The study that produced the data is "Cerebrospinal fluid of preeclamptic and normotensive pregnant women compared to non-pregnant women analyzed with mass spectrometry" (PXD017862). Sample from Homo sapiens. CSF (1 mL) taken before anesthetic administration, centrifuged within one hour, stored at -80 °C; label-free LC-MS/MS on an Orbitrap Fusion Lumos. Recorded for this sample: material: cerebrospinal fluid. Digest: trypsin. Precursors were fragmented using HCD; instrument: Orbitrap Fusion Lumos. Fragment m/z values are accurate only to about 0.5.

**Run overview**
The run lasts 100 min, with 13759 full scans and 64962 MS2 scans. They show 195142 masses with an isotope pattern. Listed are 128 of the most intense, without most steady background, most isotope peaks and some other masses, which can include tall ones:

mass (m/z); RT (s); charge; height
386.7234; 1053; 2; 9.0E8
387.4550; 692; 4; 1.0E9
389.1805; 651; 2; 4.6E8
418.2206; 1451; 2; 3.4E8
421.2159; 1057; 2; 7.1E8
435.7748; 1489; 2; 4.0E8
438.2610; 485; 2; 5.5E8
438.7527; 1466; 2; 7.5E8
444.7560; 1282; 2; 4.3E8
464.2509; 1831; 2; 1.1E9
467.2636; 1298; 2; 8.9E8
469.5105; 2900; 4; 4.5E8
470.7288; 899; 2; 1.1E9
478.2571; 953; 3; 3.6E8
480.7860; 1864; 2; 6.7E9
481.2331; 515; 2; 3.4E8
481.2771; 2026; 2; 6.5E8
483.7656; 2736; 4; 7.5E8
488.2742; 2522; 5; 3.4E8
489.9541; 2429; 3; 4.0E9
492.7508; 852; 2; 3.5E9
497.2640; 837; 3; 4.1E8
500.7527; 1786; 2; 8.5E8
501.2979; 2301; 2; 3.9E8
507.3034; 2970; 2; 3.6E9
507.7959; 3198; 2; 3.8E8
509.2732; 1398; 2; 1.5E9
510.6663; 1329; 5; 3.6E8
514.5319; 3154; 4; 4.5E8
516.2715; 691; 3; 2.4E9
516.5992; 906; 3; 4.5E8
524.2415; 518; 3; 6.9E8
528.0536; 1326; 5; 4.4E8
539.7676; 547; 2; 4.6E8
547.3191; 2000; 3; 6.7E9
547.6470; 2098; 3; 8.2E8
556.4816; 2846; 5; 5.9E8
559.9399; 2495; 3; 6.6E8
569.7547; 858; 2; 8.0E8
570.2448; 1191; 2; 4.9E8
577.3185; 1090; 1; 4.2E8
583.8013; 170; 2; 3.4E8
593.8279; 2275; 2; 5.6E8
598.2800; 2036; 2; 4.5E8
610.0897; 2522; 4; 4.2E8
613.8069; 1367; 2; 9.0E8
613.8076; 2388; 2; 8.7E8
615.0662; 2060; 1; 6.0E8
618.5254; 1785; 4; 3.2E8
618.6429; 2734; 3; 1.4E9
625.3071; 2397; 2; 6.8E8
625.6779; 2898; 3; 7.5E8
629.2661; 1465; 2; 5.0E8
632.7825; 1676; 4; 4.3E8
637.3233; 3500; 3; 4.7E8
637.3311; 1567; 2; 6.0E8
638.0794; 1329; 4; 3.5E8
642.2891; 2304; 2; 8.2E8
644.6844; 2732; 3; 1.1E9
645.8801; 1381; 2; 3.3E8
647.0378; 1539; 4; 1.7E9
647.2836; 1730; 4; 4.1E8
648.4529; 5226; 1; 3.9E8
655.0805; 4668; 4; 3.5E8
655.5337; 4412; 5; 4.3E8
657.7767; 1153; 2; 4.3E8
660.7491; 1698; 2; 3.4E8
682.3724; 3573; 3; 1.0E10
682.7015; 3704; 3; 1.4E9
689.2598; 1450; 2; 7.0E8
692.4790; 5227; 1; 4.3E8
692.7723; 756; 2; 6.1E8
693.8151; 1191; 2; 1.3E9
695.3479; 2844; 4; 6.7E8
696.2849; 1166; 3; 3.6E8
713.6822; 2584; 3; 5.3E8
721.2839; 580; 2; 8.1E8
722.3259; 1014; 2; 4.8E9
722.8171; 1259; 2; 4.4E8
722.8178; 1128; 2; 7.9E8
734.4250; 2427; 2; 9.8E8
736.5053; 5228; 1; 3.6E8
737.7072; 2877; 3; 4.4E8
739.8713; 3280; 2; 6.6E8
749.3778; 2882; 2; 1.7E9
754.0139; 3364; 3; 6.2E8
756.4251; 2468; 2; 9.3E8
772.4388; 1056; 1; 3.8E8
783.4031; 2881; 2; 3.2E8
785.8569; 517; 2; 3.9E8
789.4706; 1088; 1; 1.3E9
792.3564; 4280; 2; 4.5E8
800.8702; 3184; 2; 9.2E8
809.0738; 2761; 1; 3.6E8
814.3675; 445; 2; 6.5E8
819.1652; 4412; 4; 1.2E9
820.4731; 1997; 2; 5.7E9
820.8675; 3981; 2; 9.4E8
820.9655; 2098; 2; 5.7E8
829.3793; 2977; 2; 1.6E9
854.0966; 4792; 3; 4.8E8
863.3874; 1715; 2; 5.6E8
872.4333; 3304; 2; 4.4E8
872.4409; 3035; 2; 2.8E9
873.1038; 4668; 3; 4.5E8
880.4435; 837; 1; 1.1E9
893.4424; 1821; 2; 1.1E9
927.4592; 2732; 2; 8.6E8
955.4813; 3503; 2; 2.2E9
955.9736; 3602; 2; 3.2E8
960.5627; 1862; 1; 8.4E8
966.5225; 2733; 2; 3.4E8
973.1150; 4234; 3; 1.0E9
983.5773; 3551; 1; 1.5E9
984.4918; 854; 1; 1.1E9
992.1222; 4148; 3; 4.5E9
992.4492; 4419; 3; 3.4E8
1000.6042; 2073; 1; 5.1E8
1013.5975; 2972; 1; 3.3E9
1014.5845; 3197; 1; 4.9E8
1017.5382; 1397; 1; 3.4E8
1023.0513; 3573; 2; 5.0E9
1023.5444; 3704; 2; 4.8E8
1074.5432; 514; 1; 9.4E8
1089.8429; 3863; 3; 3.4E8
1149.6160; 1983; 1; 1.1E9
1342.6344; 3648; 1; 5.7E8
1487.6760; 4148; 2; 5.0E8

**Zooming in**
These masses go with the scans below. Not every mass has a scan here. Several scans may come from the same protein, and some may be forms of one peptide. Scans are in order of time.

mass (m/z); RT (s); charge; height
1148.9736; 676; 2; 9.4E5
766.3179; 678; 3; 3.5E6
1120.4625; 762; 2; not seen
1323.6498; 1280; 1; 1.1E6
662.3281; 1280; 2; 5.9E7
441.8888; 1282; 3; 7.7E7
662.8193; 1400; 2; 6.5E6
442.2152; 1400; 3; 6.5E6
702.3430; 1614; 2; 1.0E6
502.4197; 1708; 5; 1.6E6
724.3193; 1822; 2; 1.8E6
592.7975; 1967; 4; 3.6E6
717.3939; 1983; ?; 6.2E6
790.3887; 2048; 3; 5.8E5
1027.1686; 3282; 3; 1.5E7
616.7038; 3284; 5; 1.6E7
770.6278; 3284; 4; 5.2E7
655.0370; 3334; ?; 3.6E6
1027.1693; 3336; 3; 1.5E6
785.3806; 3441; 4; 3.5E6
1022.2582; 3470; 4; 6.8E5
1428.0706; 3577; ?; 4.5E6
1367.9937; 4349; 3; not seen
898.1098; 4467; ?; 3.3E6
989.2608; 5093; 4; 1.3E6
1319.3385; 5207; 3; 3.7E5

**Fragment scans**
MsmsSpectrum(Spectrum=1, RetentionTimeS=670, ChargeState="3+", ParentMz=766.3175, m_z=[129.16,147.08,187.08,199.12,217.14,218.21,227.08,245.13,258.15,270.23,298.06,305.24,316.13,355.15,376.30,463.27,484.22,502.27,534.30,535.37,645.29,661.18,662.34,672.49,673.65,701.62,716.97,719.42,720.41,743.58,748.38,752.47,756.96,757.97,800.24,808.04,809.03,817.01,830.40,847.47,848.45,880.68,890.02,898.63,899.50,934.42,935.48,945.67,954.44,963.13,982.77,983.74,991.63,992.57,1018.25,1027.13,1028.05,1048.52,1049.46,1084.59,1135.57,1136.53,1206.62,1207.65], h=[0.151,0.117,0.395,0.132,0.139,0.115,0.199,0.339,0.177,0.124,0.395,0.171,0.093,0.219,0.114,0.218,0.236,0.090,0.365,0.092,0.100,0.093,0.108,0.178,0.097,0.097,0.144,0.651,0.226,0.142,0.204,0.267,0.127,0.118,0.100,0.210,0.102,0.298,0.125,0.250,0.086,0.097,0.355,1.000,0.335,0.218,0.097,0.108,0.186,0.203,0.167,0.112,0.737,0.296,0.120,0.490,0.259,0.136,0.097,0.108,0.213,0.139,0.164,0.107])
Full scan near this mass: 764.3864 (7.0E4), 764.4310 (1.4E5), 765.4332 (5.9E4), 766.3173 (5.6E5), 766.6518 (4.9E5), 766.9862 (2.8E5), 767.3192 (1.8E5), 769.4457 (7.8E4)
Putative peptide: EDAGEYEC[+57.0215]HASNSQGQASASAK
ID confidence: very high, 99%
Runners-up: -
From: Insulin-like growth factor-binding protein 7 (IGFBP7, Q16270)
Ions assigned:
mz,ion
147.08,y1+
218.21,y2+
305.24,y3+
376.30,y4+
463.27,y5+
534.30,y6+
662.34,y7+
719.42,y8+
847.47,y9+
934.42,y10+
1048.52,y11+
1135.57,y12+
1206.62,y13+
672.49,y14++
752.47,y15++
817.01,y16++
898.63,y17++
963.13,y18++
991.63,y19++
1027.13,y20++
1084.59,y21++
245.13,b2+
316.13,b3+
187.08,b4++
129.16,y1-H2O+
830.40,y9-NH3+
808.04,y16-H2O++
227.08,b2-H2O+
298.06,b3-H2O+
355.15,b4-H2O+
484.22,b5-H2O+
716.97,b13-H2O++
217.14,a2+
502.27,b5+ or y15+++
535.37,y6+ 13C
720.41,y8+ 13C
848.45,y9+ 13C
935.48,y10+ 13C
1049.46,y11+ 13C
1136.53,y12+ 13C
1207.65,y13+ 13C

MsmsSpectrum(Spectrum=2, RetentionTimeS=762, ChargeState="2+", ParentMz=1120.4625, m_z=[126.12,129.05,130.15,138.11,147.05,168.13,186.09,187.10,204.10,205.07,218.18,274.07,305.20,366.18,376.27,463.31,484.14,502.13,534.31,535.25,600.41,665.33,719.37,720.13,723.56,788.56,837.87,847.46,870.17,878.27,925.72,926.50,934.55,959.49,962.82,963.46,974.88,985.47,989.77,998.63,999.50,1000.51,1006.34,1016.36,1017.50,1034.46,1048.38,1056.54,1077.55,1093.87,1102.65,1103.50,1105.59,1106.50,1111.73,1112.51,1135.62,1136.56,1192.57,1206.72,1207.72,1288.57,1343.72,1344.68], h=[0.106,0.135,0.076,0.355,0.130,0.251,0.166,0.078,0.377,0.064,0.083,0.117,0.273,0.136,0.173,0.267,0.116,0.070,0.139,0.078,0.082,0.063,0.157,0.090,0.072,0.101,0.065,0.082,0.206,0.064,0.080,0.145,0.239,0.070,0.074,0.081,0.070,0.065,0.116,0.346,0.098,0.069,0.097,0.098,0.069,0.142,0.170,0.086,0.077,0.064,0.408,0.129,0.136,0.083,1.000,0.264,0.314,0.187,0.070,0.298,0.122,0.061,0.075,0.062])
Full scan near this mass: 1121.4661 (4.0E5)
Relative to scan 1, this peptide measures about 57.02 Da lighter. The peaks in common include that scan's y4+, y5+, y6+, y8+, y9+, y10+, y12+ and y13+. Shifted by that mass, divided by the ion's charge: that scan's y16++ to 788.56, y17++ to 870.17, y19++ to 962.82, y20++ to 998.63.
Putative peptide: EDAGEYECHASNSQGQASASAK
ID confidence: very high, 99%
Runners-up: -
From: Insulin-like growth factor-binding protein 7 (IGFBP7, Q16270)
Ions assigned:
mz,ion
147.05,y1+
218.18,y2+
305.20,y3+
376.27,y4+
463.31,y5+
534.31,y6+
719.37,y8+
847.46,y9+
934.55,y10+
1135.62,y12+
1206.72,y13+
1343.72,y14+
788.56,y16++
870.17,y17++
962.82,y19++
998.63,y20++
502.13,b5+
665.33,b6+
1034.46,b9+
1192.57,b11+
484.14,b5-H2O+
1016.36,b9-H2O+
1288.57,b12-H2O+
1006.34,a9+
1077.55,a10+
1111.73,precursor-H2O++
1017.50,b9-H2O+ 13C
1136.56,y12+ 13C
1207.72,y13+ 13C
1344.68,y14+ 13C

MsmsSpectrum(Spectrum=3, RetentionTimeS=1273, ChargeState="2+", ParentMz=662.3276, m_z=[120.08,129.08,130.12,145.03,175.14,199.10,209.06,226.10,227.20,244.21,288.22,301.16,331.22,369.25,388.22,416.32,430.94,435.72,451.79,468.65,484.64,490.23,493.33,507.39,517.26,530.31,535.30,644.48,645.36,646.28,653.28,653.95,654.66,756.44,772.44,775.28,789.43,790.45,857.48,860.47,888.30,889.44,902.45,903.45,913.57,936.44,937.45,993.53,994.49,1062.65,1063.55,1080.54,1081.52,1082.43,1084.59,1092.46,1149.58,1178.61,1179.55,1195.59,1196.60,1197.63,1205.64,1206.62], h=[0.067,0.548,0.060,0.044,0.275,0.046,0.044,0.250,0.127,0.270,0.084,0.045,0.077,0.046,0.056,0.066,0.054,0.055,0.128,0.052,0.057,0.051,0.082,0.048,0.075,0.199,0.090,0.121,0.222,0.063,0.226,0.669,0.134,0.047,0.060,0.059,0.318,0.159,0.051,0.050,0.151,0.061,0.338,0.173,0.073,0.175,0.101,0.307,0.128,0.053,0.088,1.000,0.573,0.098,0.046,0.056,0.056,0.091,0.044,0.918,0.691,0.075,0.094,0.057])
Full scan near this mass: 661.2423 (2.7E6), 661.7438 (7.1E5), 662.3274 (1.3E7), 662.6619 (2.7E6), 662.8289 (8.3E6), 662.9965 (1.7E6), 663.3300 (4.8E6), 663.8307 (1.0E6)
Putative peptide: KDSGFQMNQLR
ID confidence: very high, 99%
Runners-up: -
From: Serotransferrin (TF, P02787)
Ions assigned:
mz,ion
175.14,y1+
288.22,y2+
416.32,y3+
530.31,y4+
789.43,y6+
936.44,y7+
993.53,y8+
1080.54,y9+
1195.59,y10+
244.21,b2+
331.22,b3+
388.22,b4+
535.30,b5+
1149.58,b10+
772.44,y6-NH3+
1062.65,y9-H2O+
1063.55,y9-NH3+
1178.61,y10-NH3+
226.10,b2-H2O+
517.26,b5-H2O+
645.36,b6-H2O+
653.28,precursor-H2O++
120.08,immonium F
790.45,y6+ 13C
937.45,y7+ 13C
994.49,y8+ 13C
1081.52,y9+ 13C
1179.55,y10-NH3+ 13C
1196.60,y10+ 13C

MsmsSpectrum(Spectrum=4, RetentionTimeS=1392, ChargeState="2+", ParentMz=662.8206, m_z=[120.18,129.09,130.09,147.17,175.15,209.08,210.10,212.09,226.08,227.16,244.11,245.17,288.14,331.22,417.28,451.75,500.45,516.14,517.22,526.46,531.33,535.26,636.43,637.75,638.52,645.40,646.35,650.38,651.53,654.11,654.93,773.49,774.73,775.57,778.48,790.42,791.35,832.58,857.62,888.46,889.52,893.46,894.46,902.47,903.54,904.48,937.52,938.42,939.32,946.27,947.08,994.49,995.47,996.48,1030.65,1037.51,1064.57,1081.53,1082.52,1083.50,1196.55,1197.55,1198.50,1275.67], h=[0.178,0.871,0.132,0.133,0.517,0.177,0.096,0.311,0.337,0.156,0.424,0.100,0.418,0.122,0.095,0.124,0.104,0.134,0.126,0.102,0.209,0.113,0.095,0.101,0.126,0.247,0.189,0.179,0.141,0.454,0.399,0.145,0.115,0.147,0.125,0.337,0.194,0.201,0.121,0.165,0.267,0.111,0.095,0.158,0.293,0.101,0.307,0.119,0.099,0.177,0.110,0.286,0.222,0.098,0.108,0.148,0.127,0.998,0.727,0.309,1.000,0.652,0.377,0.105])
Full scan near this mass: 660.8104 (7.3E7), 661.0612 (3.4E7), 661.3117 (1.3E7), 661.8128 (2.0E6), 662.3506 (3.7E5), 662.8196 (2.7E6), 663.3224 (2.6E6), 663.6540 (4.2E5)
Against scan 3, this peptide measures about 0.99 Da heavier. Recurring here: that scan's b2+, b3+, b5+, y1+ and y2+.
Putative peptide: KDSGFQMNQ[+0.9840]LR
ID confidence: very high, 98%
Runners-up: -
From: Serotransferrin (TF, P02787)
Ions assigned:
mz,ion
175.15,y1+
288.14,y2+
417.28,y3+
531.33,y4+
790.42,y6+
937.52,y7+
994.49,y8+
1081.53,y9+
1196.55,y10+
244.11,b2+
331.22,b3+
535.26,b5+
1037.51,b9+
226.08,b2-H2O+
645.40,b6-H2O+ or y5-NH3+
654.11,precursor-H2O++
120.18,immonium F
791.35,y6+ 13C
938.42,y7+ 13C
995.47,y8+ 13C
1082.52,y9+ 13C
1197.55,y10+ 13C

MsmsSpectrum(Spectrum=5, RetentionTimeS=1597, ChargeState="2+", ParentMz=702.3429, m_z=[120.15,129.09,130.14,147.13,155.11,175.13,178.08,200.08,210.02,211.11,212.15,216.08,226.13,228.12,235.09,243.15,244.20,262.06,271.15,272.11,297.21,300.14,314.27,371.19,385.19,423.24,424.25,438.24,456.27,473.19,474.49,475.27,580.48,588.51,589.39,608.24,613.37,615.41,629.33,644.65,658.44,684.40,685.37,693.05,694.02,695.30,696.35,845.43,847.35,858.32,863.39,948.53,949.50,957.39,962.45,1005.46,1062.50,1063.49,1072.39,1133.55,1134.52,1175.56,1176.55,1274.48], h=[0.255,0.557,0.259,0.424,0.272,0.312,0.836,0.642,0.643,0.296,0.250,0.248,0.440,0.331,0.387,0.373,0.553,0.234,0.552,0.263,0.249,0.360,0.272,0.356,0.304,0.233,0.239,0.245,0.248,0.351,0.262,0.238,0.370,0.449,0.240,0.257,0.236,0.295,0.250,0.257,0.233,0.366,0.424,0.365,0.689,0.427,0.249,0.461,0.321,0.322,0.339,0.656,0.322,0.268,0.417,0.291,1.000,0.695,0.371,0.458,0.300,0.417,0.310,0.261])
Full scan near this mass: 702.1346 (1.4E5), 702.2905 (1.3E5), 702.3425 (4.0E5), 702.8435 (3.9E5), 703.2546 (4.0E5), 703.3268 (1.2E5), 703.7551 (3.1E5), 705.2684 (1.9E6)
Putative peptide: AGAAAGGPGVSGVCVCK
ID confidence: very high, 99%
Runners-up: -
From: Insulin-like growth factor-binding protein 7 (IGFBP7, Q16270)
Ions assigned:
mz,ion
147.13,y1+
608.24,y6+
695.30,y7+
948.53,y10+
1005.46,y11+
1062.50,y12+
1133.55,y13+
129.09,b2+
200.08,b3+
271.15,b4+
456.27,b7+
629.33,y15-H2O++
438.24,b7-H2O+
243.15,a4+
314.27,a5+
371.19,a6+
693.05,precursor-H2O++
696.35,y7+ 13C
949.50,y10+ 13C
1063.49,y12+ 13C
1134.52,y13+ 13C

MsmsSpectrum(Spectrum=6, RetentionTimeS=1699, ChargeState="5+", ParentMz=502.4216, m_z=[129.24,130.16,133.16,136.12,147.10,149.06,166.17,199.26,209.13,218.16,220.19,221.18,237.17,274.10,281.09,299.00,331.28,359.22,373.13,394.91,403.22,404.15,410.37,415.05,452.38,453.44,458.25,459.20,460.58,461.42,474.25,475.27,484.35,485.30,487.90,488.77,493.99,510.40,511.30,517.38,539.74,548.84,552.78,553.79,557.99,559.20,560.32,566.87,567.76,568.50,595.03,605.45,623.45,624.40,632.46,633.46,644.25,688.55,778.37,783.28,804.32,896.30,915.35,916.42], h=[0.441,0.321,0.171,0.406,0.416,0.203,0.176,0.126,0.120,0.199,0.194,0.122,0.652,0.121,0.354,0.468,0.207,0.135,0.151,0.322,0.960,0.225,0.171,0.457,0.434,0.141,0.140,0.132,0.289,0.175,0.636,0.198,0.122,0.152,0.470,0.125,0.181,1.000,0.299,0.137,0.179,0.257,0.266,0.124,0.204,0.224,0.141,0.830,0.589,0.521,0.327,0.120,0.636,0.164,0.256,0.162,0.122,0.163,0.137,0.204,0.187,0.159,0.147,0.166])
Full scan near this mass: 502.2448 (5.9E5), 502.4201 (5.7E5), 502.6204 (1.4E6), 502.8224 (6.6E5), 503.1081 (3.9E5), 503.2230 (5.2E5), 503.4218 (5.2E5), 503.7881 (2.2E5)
Putative peptide: SKDETRVSTN[+0.9840]GSDDPEDAGAGENR
ID confidence: moderate, 65%
Runners-up: C[+57.0215]DQYWPADGSEEYGNFLVTQK via the M+1 peak (very low, 10%)
The evidence is split between these peptides.
From: E3 ubiquitin-protein ligase Itchy homolog (ITCH, Q96J02), if the peptide is right
Ions assigned, taking the likeliest candidate:
mz,ion
623.45,y12++
896.30,y18++
331.28,b3+
166.17,b3++
281.09,b5++
359.22,b6++
452.38,b8++
632.46,b12++
458.25,y4-NH3+

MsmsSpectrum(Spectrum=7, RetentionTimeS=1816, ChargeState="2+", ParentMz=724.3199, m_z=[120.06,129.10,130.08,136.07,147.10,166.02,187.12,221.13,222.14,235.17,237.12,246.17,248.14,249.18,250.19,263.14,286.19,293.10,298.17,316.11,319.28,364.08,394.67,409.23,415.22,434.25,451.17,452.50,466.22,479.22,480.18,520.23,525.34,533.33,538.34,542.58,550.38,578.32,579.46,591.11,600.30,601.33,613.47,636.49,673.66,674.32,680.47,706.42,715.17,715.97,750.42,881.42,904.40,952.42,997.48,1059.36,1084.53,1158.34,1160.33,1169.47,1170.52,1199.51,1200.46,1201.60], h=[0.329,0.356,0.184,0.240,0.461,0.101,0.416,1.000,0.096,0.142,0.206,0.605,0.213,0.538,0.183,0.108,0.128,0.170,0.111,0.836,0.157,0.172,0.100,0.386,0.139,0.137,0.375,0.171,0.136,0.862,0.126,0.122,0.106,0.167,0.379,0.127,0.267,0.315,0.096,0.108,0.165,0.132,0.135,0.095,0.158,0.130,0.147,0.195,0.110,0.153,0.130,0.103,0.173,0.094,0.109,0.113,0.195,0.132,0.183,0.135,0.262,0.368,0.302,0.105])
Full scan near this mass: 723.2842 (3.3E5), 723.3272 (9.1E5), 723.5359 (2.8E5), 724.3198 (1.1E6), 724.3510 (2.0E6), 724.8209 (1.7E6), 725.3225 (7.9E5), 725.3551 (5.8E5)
Putative peptide: TFDSSC[+57.0215]HFFATK
ID confidence: very high, 99%
Runners-up: -
From: SPARC (SPARC, P09486)
Ions assigned:
mz,ion
147.10,y1+
248.14,y2+
319.28,y3+
466.22,y4+
613.47,y5+
750.42,y6+
997.48,y8+
1084.53,y9+
1199.51,y10+
600.30,y10++
249.18,b2+
364.08,b3+
451.17,b4+
538.34,b5+
129.10,y1-H2O+
520.23,b5-H2O+
221.13,a2+
715.17,precursor-H2O++
120.06,immonium F

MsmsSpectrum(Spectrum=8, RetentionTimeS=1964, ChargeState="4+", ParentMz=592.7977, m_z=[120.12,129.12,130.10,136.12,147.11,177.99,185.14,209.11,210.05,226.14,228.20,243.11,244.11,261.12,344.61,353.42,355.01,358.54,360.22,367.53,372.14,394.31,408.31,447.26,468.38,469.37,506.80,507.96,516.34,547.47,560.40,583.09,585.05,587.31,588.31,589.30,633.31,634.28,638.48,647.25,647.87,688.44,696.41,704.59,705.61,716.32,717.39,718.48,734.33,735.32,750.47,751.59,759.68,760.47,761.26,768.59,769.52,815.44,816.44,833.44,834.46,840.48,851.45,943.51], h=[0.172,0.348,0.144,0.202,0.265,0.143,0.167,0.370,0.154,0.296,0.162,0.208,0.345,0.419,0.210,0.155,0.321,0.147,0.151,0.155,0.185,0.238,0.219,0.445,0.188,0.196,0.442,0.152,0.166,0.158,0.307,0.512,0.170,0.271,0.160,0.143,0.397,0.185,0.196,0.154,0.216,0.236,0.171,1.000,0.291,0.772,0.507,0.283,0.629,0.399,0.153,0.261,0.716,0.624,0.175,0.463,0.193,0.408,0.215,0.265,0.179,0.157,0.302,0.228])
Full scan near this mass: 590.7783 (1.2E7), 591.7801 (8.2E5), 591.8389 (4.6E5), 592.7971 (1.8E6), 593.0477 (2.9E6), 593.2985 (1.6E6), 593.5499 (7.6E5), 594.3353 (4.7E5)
Putative peptide: AHYGGFTVQNEANKYQISVNK
ID confidence: very high, 99%
Runners-up: -
From: Fibrinogen beta chain (FGB, P02675)
Ions assigned:
mz,ion
147.11,y1+
261.12,y2+
360.22,y3+
447.26,y4+
560.40,y5+
688.44,y6+
851.45,y7+
547.47,y9++
583.09,y10++
704.59,y12++
768.59,y13++
209.11,b2+
372.14,b3+
633.31,b6+
734.33,b7+
833.44,b8+
759.68,b14++
129.12,y1-H2O+
243.11,y2-H2O+
716.32,b7-H2O+
750.47,b14-H2O++
638.48,b12++ or y11-H2O++
120.12,immonium F
136.12,immonium Y
634.28,b6+ 13C

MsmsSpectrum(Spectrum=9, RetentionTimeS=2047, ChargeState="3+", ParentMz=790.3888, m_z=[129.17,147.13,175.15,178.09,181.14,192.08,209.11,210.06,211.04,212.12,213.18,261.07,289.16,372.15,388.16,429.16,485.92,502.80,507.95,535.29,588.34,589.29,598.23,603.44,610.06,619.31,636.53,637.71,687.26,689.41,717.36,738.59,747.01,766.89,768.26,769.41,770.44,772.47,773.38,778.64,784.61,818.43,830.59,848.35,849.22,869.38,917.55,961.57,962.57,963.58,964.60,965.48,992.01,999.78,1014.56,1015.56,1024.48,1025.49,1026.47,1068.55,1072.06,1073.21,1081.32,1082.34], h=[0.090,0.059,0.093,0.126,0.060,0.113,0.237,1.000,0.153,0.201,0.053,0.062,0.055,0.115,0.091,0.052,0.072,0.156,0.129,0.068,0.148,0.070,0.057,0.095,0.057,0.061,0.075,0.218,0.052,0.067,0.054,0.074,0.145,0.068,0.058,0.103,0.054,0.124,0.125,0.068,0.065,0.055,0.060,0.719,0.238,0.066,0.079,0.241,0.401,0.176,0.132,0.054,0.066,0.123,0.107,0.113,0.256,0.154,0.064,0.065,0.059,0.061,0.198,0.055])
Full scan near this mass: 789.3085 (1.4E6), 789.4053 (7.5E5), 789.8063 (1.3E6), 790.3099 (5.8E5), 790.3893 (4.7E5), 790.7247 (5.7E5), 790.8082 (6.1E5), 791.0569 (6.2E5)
Compared with scan 8, this peptide measures about 0.98 Da heavier. Shared peaks include scan 8's b2+, b3+, y1+ and y2+.
Putative peptide: AHYGGFTVQNEANKYQ[+0.9840]ISVNK
ID confidence: low, 60%
Runners-up: AHYGGFTVQNEANKYQISVN[+0.9840]K (very low, 10%); AHYGGFTVQ[+0.9840]NEANKYQISVNK (very low, 10%); AHYGGFTVQN[+0.9840]EANKYQISVNK (very low, 5%)
The site of the modification is ambiguous.
From: Fibrinogen beta chain (FGB, P02675)
Ions assigned, taking the likeliest candidate:
mz,ion
147.13,y1+
261.07,y2+
689.41,y6+
818.43,y14++
999.78,y18++
1081.32,y19++
209.11,b2+
372.15,b3+
961.57,b9+
129.17,y1-H2O+
181.14,a2+
784.61,precursor-H2O+++

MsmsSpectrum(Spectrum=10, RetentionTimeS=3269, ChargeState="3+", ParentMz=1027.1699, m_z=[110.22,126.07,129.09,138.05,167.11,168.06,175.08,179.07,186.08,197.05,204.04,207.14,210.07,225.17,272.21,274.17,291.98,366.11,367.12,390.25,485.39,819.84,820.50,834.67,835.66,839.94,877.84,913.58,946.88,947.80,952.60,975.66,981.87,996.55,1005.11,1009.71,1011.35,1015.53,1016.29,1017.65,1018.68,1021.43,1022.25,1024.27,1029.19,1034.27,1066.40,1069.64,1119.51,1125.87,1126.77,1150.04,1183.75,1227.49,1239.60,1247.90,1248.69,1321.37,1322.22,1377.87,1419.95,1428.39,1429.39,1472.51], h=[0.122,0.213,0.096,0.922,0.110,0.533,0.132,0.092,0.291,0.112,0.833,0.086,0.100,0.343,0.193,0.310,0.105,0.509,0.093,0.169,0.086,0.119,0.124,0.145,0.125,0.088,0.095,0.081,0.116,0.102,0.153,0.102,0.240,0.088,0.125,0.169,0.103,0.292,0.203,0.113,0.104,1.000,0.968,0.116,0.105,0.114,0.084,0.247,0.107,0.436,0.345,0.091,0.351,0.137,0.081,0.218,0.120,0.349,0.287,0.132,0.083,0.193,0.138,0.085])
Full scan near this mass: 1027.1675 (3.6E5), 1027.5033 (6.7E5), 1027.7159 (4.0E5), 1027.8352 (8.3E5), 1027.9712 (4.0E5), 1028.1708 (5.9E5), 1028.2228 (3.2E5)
Putative peptide: HSTIFENLANKADRDQYELLCLDNTR
ID confidence: very high, 99%
Runners-up: -
From: Serotransferrin (TF, P02787)
Ions assigned:
mz,ion
175.08,y1+
390.25,y3+
1239.60,y10+
819.84,y13++
877.84,y14++
1034.27,y17++
1069.64,y18++
1125.87,y19++
1247.90,y21++
1321.37,y22++
1377.87,y23++
1428.39,y24++
952.60,y24+++
981.87,y25+++
225.17,b2+
207.14,b2-H2O+
996.55,b9-NH3+
197.05,a2+
1021.43,precursor-H2O+++
110.22,immonium H

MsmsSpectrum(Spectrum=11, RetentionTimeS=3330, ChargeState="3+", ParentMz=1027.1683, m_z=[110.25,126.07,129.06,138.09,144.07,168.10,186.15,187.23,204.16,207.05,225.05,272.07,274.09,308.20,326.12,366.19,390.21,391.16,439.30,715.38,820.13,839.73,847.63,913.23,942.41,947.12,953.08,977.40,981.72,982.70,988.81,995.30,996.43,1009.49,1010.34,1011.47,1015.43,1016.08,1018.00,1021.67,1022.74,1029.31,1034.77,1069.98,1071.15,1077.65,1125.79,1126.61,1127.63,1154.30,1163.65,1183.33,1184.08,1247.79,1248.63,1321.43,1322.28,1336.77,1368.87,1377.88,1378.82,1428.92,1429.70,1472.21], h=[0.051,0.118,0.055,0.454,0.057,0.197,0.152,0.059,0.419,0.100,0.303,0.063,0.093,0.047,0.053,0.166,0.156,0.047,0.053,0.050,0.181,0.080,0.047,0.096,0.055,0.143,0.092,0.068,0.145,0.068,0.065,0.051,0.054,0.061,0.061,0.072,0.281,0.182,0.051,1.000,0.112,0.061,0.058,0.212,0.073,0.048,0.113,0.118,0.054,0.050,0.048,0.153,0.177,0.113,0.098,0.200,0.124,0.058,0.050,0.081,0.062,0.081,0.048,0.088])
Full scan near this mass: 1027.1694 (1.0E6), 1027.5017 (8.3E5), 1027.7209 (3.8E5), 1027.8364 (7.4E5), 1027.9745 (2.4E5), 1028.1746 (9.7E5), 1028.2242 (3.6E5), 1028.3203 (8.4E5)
Same precursor as scan 10. Shared peaks include that scan's y3+, y13++, y18++, y19++, y21++, y22++, y23++ and y25+++.
Putative peptide: HSTIFENLANKADRDQYELLCLDNTR
ID confidence: very high, 99%
Runners-up: -
From: Serotransferrin (TF, P02787)
Ions assigned:
mz,ion
390.21,y3+
820.13,y13++
913.23,y15++
1069.98,y18++
1125.79,y19++
1183.33,y20++
1247.79,y21++
1321.43,y22++
1377.88,y23++
1472.21,y25++
981.72,y25+++
225.05,b2+
326.12,b3+
439.30,b4+
715.38,b6+
942.41,b8+
1368.87,y23-H2O++
207.05,b2-H2O+
308.20,b3-H2O+
996.43,b9-NH3+
1336.77,b23-H2O++
391.16,y3+ 13C

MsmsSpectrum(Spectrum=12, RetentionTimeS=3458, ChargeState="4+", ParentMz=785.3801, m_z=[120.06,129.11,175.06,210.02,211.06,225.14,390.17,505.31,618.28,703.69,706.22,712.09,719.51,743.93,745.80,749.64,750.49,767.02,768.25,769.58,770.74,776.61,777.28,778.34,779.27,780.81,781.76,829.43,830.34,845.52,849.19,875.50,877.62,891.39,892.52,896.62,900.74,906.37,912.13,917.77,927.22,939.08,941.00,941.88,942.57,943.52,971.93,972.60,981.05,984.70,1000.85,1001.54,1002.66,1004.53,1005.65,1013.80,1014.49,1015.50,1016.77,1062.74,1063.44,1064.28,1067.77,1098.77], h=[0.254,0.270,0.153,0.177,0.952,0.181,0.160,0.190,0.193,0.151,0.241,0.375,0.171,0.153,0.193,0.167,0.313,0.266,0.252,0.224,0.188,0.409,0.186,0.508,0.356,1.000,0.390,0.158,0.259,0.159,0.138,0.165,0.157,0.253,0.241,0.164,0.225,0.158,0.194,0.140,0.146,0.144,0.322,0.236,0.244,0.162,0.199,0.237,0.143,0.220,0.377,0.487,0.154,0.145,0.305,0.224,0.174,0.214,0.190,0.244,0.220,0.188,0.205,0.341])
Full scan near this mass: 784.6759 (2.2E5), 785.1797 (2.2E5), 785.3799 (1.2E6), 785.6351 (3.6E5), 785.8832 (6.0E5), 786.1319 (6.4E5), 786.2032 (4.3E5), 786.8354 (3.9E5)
Putative peptide: HSTIFENLANKADRDQ[+0.9840]YELLC[+57.0215]LDNTR via the M+1 peak
ID confidence: moderate, 70%
Runners-up: HSTIFENLAN[+0.9840]KADRDQYELLC[+57.0215]LDNTR via the M+1 peak (very low, 15%)
From: Serotransferrin (TF, P02787)
Ions assigned, taking the likeliest candidate:
mz,ion
175.06,y1+
390.17,y3+
505.31,y4+
618.28,y5+
778.34,y6+
891.39,y7+
1004.53,y8+
849.19,y13++
906.37,y14++
1005.65,y16++
1063.44,y17++
1098.77,y18++
900.74,y22+++
1000.85,y25+++
225.14,b2+
829.43,b7+
1067.77,b18++
712.09,b18+++
780.81,precursor-H2O++++
120.06,immonium F

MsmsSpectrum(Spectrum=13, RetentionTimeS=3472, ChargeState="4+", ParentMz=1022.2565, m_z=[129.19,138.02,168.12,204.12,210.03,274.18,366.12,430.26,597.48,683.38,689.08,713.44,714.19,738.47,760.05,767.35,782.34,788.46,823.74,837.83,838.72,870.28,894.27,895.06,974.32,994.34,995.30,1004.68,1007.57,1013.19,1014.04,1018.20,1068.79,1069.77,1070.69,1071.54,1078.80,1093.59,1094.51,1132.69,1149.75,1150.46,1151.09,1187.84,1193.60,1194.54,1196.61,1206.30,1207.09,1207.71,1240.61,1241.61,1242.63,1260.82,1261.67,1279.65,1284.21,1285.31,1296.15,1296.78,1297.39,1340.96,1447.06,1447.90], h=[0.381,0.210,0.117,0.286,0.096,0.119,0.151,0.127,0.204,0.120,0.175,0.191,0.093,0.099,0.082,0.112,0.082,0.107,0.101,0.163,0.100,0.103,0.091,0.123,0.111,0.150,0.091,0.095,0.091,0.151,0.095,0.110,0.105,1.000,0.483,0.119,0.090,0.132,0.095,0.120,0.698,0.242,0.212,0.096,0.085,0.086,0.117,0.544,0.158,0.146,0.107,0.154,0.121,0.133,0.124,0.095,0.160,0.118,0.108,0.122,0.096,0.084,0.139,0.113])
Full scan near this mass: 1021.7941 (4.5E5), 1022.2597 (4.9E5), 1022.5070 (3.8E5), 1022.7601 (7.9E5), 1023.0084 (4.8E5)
Putative peptide: KAPDAGGC[+57.0215]LHADPDLGVLC[+57.0215]PTGC[+57.0215]QLQEALLQQ[+0.9840]ERPIR via the M+1 peak
ID confidence: low, 60%
Runners-up: KAPDAGGC[+57.0215]LHADPDLGVLC[+57.0215]PTGC[+57.0215]QLQEALLQ[+0.9840]QERPIR via the M+1 peak (very low, 30%)
From: Fibrinogen beta chain (FGB, P02675)
Ions assigned, taking the likeliest candidate:
mz,ion
1069.77,y18++
1149.75,y19++
1206.30,y20++
1284.21,y22++
1340.96,y23++
1447.06,y25++
1296.15,y35+++
870.28,b9+
1007.57,b10+
1193.60,b12+
760.05,b15++
974.32,b19++
1207.71,y10-NH3+
597.48,b12++ or b7+
788.46,b16++ or b23+++
837.83,b17++ or y21+++
894.27,y23+++ or b18++

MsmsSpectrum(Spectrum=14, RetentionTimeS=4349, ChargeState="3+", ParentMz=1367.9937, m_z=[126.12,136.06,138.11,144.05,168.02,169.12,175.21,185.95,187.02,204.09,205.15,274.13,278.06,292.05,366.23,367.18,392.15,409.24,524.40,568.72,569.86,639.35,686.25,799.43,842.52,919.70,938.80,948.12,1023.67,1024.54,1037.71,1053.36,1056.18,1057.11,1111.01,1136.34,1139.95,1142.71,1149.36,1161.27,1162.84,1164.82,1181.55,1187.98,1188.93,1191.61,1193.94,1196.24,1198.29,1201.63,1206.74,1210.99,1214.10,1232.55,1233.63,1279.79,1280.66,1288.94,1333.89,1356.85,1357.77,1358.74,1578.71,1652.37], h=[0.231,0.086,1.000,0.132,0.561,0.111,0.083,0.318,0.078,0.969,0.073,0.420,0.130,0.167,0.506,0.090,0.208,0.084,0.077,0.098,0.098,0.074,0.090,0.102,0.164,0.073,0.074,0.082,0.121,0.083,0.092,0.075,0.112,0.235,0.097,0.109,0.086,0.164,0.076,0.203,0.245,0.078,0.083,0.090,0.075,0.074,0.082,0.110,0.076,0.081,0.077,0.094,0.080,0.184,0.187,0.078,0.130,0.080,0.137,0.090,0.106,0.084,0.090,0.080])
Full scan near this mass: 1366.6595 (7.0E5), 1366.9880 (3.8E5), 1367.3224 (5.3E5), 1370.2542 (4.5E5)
Putative peptide: NYNMYIFPVHWQFGQ[+0.9840]LDQ[+0.9840]HPIDGYLSHTELAPLR
ID confidence: low, 45%
Runners-up: NYNMYIFPVHWQ[+0.9840]FGQLDQ[+0.9840]HPIDGYLSHTELAPLR (very low, 15%); NYNMYIFPVHWQ[+0.9840]FGQ[+0.9840]LDQHPIDGYLSHTELAPLR (very low, 15%)
The site of the modification is ambiguous.
From: SPARC (SPARC, P09486), if the peptide is right
Ions assigned, taking the likeliest candidate:
mz,ion
175.21,y1+
1023.67,y9+
1356.85,y12+
1181.55,y21++
1578.71,y27++
1139.95,y29+++
1193.94,y30+++
278.06,b2+
392.15,b3+
686.25,b5+
1279.79,b10+
1210.99,b19++
1056.18,b26+++
799.43,y7+ or b6+
1142.71,b18++ or b9+
136.06,immonium Y
1024.54,y9+ 13C

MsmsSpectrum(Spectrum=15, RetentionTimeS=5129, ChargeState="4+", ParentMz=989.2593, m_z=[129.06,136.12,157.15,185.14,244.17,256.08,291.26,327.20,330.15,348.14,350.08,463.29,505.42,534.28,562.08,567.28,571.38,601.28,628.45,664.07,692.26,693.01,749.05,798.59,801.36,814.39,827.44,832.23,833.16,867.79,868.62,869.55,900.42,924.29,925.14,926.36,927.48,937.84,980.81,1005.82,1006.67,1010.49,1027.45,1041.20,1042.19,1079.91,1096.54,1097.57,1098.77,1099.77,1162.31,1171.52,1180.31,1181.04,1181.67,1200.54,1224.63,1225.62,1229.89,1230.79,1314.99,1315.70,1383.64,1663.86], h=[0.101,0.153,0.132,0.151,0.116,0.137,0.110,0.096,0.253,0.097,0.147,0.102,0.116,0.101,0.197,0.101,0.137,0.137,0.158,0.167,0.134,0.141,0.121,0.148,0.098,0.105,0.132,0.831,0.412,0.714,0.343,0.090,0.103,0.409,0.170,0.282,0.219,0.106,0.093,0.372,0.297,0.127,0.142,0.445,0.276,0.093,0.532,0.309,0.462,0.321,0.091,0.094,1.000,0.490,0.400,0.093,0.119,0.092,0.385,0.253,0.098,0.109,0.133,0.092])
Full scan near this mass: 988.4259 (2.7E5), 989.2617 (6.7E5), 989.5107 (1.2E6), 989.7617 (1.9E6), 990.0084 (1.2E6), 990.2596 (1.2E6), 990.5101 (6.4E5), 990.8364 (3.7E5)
Putative peptide: AIAANEADAVTLDAGLVYDAYLAPNNLKPVVAEFYGSK
ID confidence: very high, 99%
Runners-up: -
From: Serotransferrin (TF, P02787)
Ions assigned:
mz,ion
291.26,y3+
601.28,y5+
801.36,y7+
900.42,y8+
1096.54,y10+
1224.63,y11+
832.23,y15++
867.79,y16++
924.29,y17++
1005.82,y18++
1041.20,y19++
1098.77,y20++
1180.31,y21++
1229.89,y22++
1314.99,y24++
185.14,b2+
256.08,b3+
327.20,b4+
827.44,b9+
926.36,b10+
1027.45,b11+
628.45,b13++
664.07,b14++
1383.64,b15+
749.05,b16++
798.59,b17++
937.84,b19++
129.06,y1-H2O+
157.15,a2+
1010.49,b11-NH3+ or y28+++
136.12,immonium Y
1097.57,y10+ 13C
1225.62,y11+ 13C

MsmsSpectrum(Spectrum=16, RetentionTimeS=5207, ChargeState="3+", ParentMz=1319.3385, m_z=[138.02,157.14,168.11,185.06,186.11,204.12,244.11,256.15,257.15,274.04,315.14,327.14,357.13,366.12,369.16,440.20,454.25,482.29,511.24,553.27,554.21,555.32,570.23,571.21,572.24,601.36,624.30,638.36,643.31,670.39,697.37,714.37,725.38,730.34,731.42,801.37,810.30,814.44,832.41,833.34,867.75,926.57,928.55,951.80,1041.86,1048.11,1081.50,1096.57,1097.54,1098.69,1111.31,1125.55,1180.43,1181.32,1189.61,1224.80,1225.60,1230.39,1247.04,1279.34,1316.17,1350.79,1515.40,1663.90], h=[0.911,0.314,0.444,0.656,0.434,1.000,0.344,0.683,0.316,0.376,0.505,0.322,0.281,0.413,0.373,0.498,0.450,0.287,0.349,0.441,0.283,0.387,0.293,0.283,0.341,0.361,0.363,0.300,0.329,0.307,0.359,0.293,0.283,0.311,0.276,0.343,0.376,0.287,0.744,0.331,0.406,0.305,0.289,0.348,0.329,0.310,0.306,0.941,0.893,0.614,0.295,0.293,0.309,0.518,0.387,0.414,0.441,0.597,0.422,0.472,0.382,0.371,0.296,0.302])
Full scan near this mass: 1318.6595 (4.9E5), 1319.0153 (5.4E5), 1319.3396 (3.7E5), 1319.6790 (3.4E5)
Putative peptide: AIAANEADAVTLDAGLVYDAYLAPN[+0.9840]NLKPVVAEFYGSK via the M+1 peak
ID confidence: low, 50%
Runners-up: AIAANEADAVTLDAGLVYDAYLAPNN[+0.9840]LKPVVAEFYGSK via the M+1 peak (very low, 35%)
From: Serotransferrin (TF, P02787)
Ions assigned, taking the likeliest candidate:
mz,ion
454.25,y4+
601.36,y5+
730.34,y6+
801.37,y7+
1096.57,y10+
1224.80,y11+
1663.90,y15+
832.41,y15++
1041.86,y19++
1180.43,y21++
1230.39,y22++
1350.79,y25++
1515.40,y28++
185.06,b2+
256.15,b3+
327.14,b4+
570.23,b6+
926.57,b10+
1111.31,b22++
814.44,y22-H2O+++
553.27,b6-NH3+
624.30,b7-NH3+
928.55,b19-H2O++
157.14,a2+

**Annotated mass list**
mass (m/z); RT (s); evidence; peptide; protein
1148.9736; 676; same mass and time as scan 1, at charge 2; EDAGEYEC[+57.0215]HASNSQGQASASAK; IGFBP7
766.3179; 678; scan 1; EDAGEYEC[+57.0215]HASNSQGQASASAK; IGFBP7
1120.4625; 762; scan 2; EDAGEYECHASNSQGQASASAK; IGFBP7
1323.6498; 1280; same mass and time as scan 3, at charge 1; KDSGFQMNQLR; TF
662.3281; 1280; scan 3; KDSGFQMNQLR; TF
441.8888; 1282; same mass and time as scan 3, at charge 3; KDSGFQMNQLR; TF
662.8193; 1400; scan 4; KDSGFQMNQ[+0.9840]LR; TF
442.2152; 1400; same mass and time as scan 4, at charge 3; KDSGFQMNQ[+0.9840]LR; TF
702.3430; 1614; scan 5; AGAAAGGPGVSGVCVCK; IGFBP7
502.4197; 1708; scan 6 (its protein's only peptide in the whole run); SKDETRVSTN[+0.9840]GSDDPEDAGAGENR (uncertain); ITCH, if the peptide is right (rests on one peptide)
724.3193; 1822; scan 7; TFDSSC[+57.0215]HFFATK; SPARC
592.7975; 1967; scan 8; AHYGGFTVQNEANKYQISVNK; FGB
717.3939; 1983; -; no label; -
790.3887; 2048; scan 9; AHYGGFTVQNEANKYQ[+0.9840]ISVNK (site uncertain); FGB
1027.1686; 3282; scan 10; HSTIFENLANKADRDQYELLCLDNTR; TF
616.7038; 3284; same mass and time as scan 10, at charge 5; HSTIFENLANKADRDQYELLCLDNTR; TF
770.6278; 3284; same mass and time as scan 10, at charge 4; HSTIFENLANKADRDQYELLCLDNTR; TF
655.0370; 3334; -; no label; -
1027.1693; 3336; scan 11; HSTIFENLANKADRDQYELLCLDNTR; TF
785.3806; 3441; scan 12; HSTIFENLANKADRDQ[+0.9840]YELLC[+57.0215]LDNTR via the M+1 peak (uncertain); TF
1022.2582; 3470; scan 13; KAPDAGGC[+57.0215]LHADPDLGVLC[+57.0215]PTGC[+57.0215]QLQEALLQQ[+0.9840]ERPIR via the M+1 peak (uncertain); FGB
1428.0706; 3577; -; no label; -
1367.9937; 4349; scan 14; NYNMYIFPVHWQFGQ[+0.9840]LDQ[+0.9840]HPIDGYLSHTELAPLR (only a guess); SPARC, if the peptide is right
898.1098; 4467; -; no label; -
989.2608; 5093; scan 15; AIAANEADAVTLDAGLVYDAYLAPNNLKPVVAEFYGSK; TF
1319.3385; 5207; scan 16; AIAANEADAVTLDAGLVYDAYLAPN[+0.9840]NLKPVVAEFYGSK via the M+1 peak (uncertain); TF

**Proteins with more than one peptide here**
- Scans 1, 2 and 5: 2 peptides of Insulin-like growth factor-binding protein 7 (IGFBP7, Q16270). These scans cover residues 98-114 and 241-262 of its 282 residues.
- Scans 3, 4, 10, 11, 12, 15 and 16: 3 peptides of Serotransferrin (TF, P02787). These scans cover residues 70-107, 122-132 and 226-251 of its 698 residues.
- Scans 8, 9 and 13: 2 peptides of Fibrinogen beta chain (FGB, P02675). These scans cover residues 88-124 and 354-374 of its 491 residues.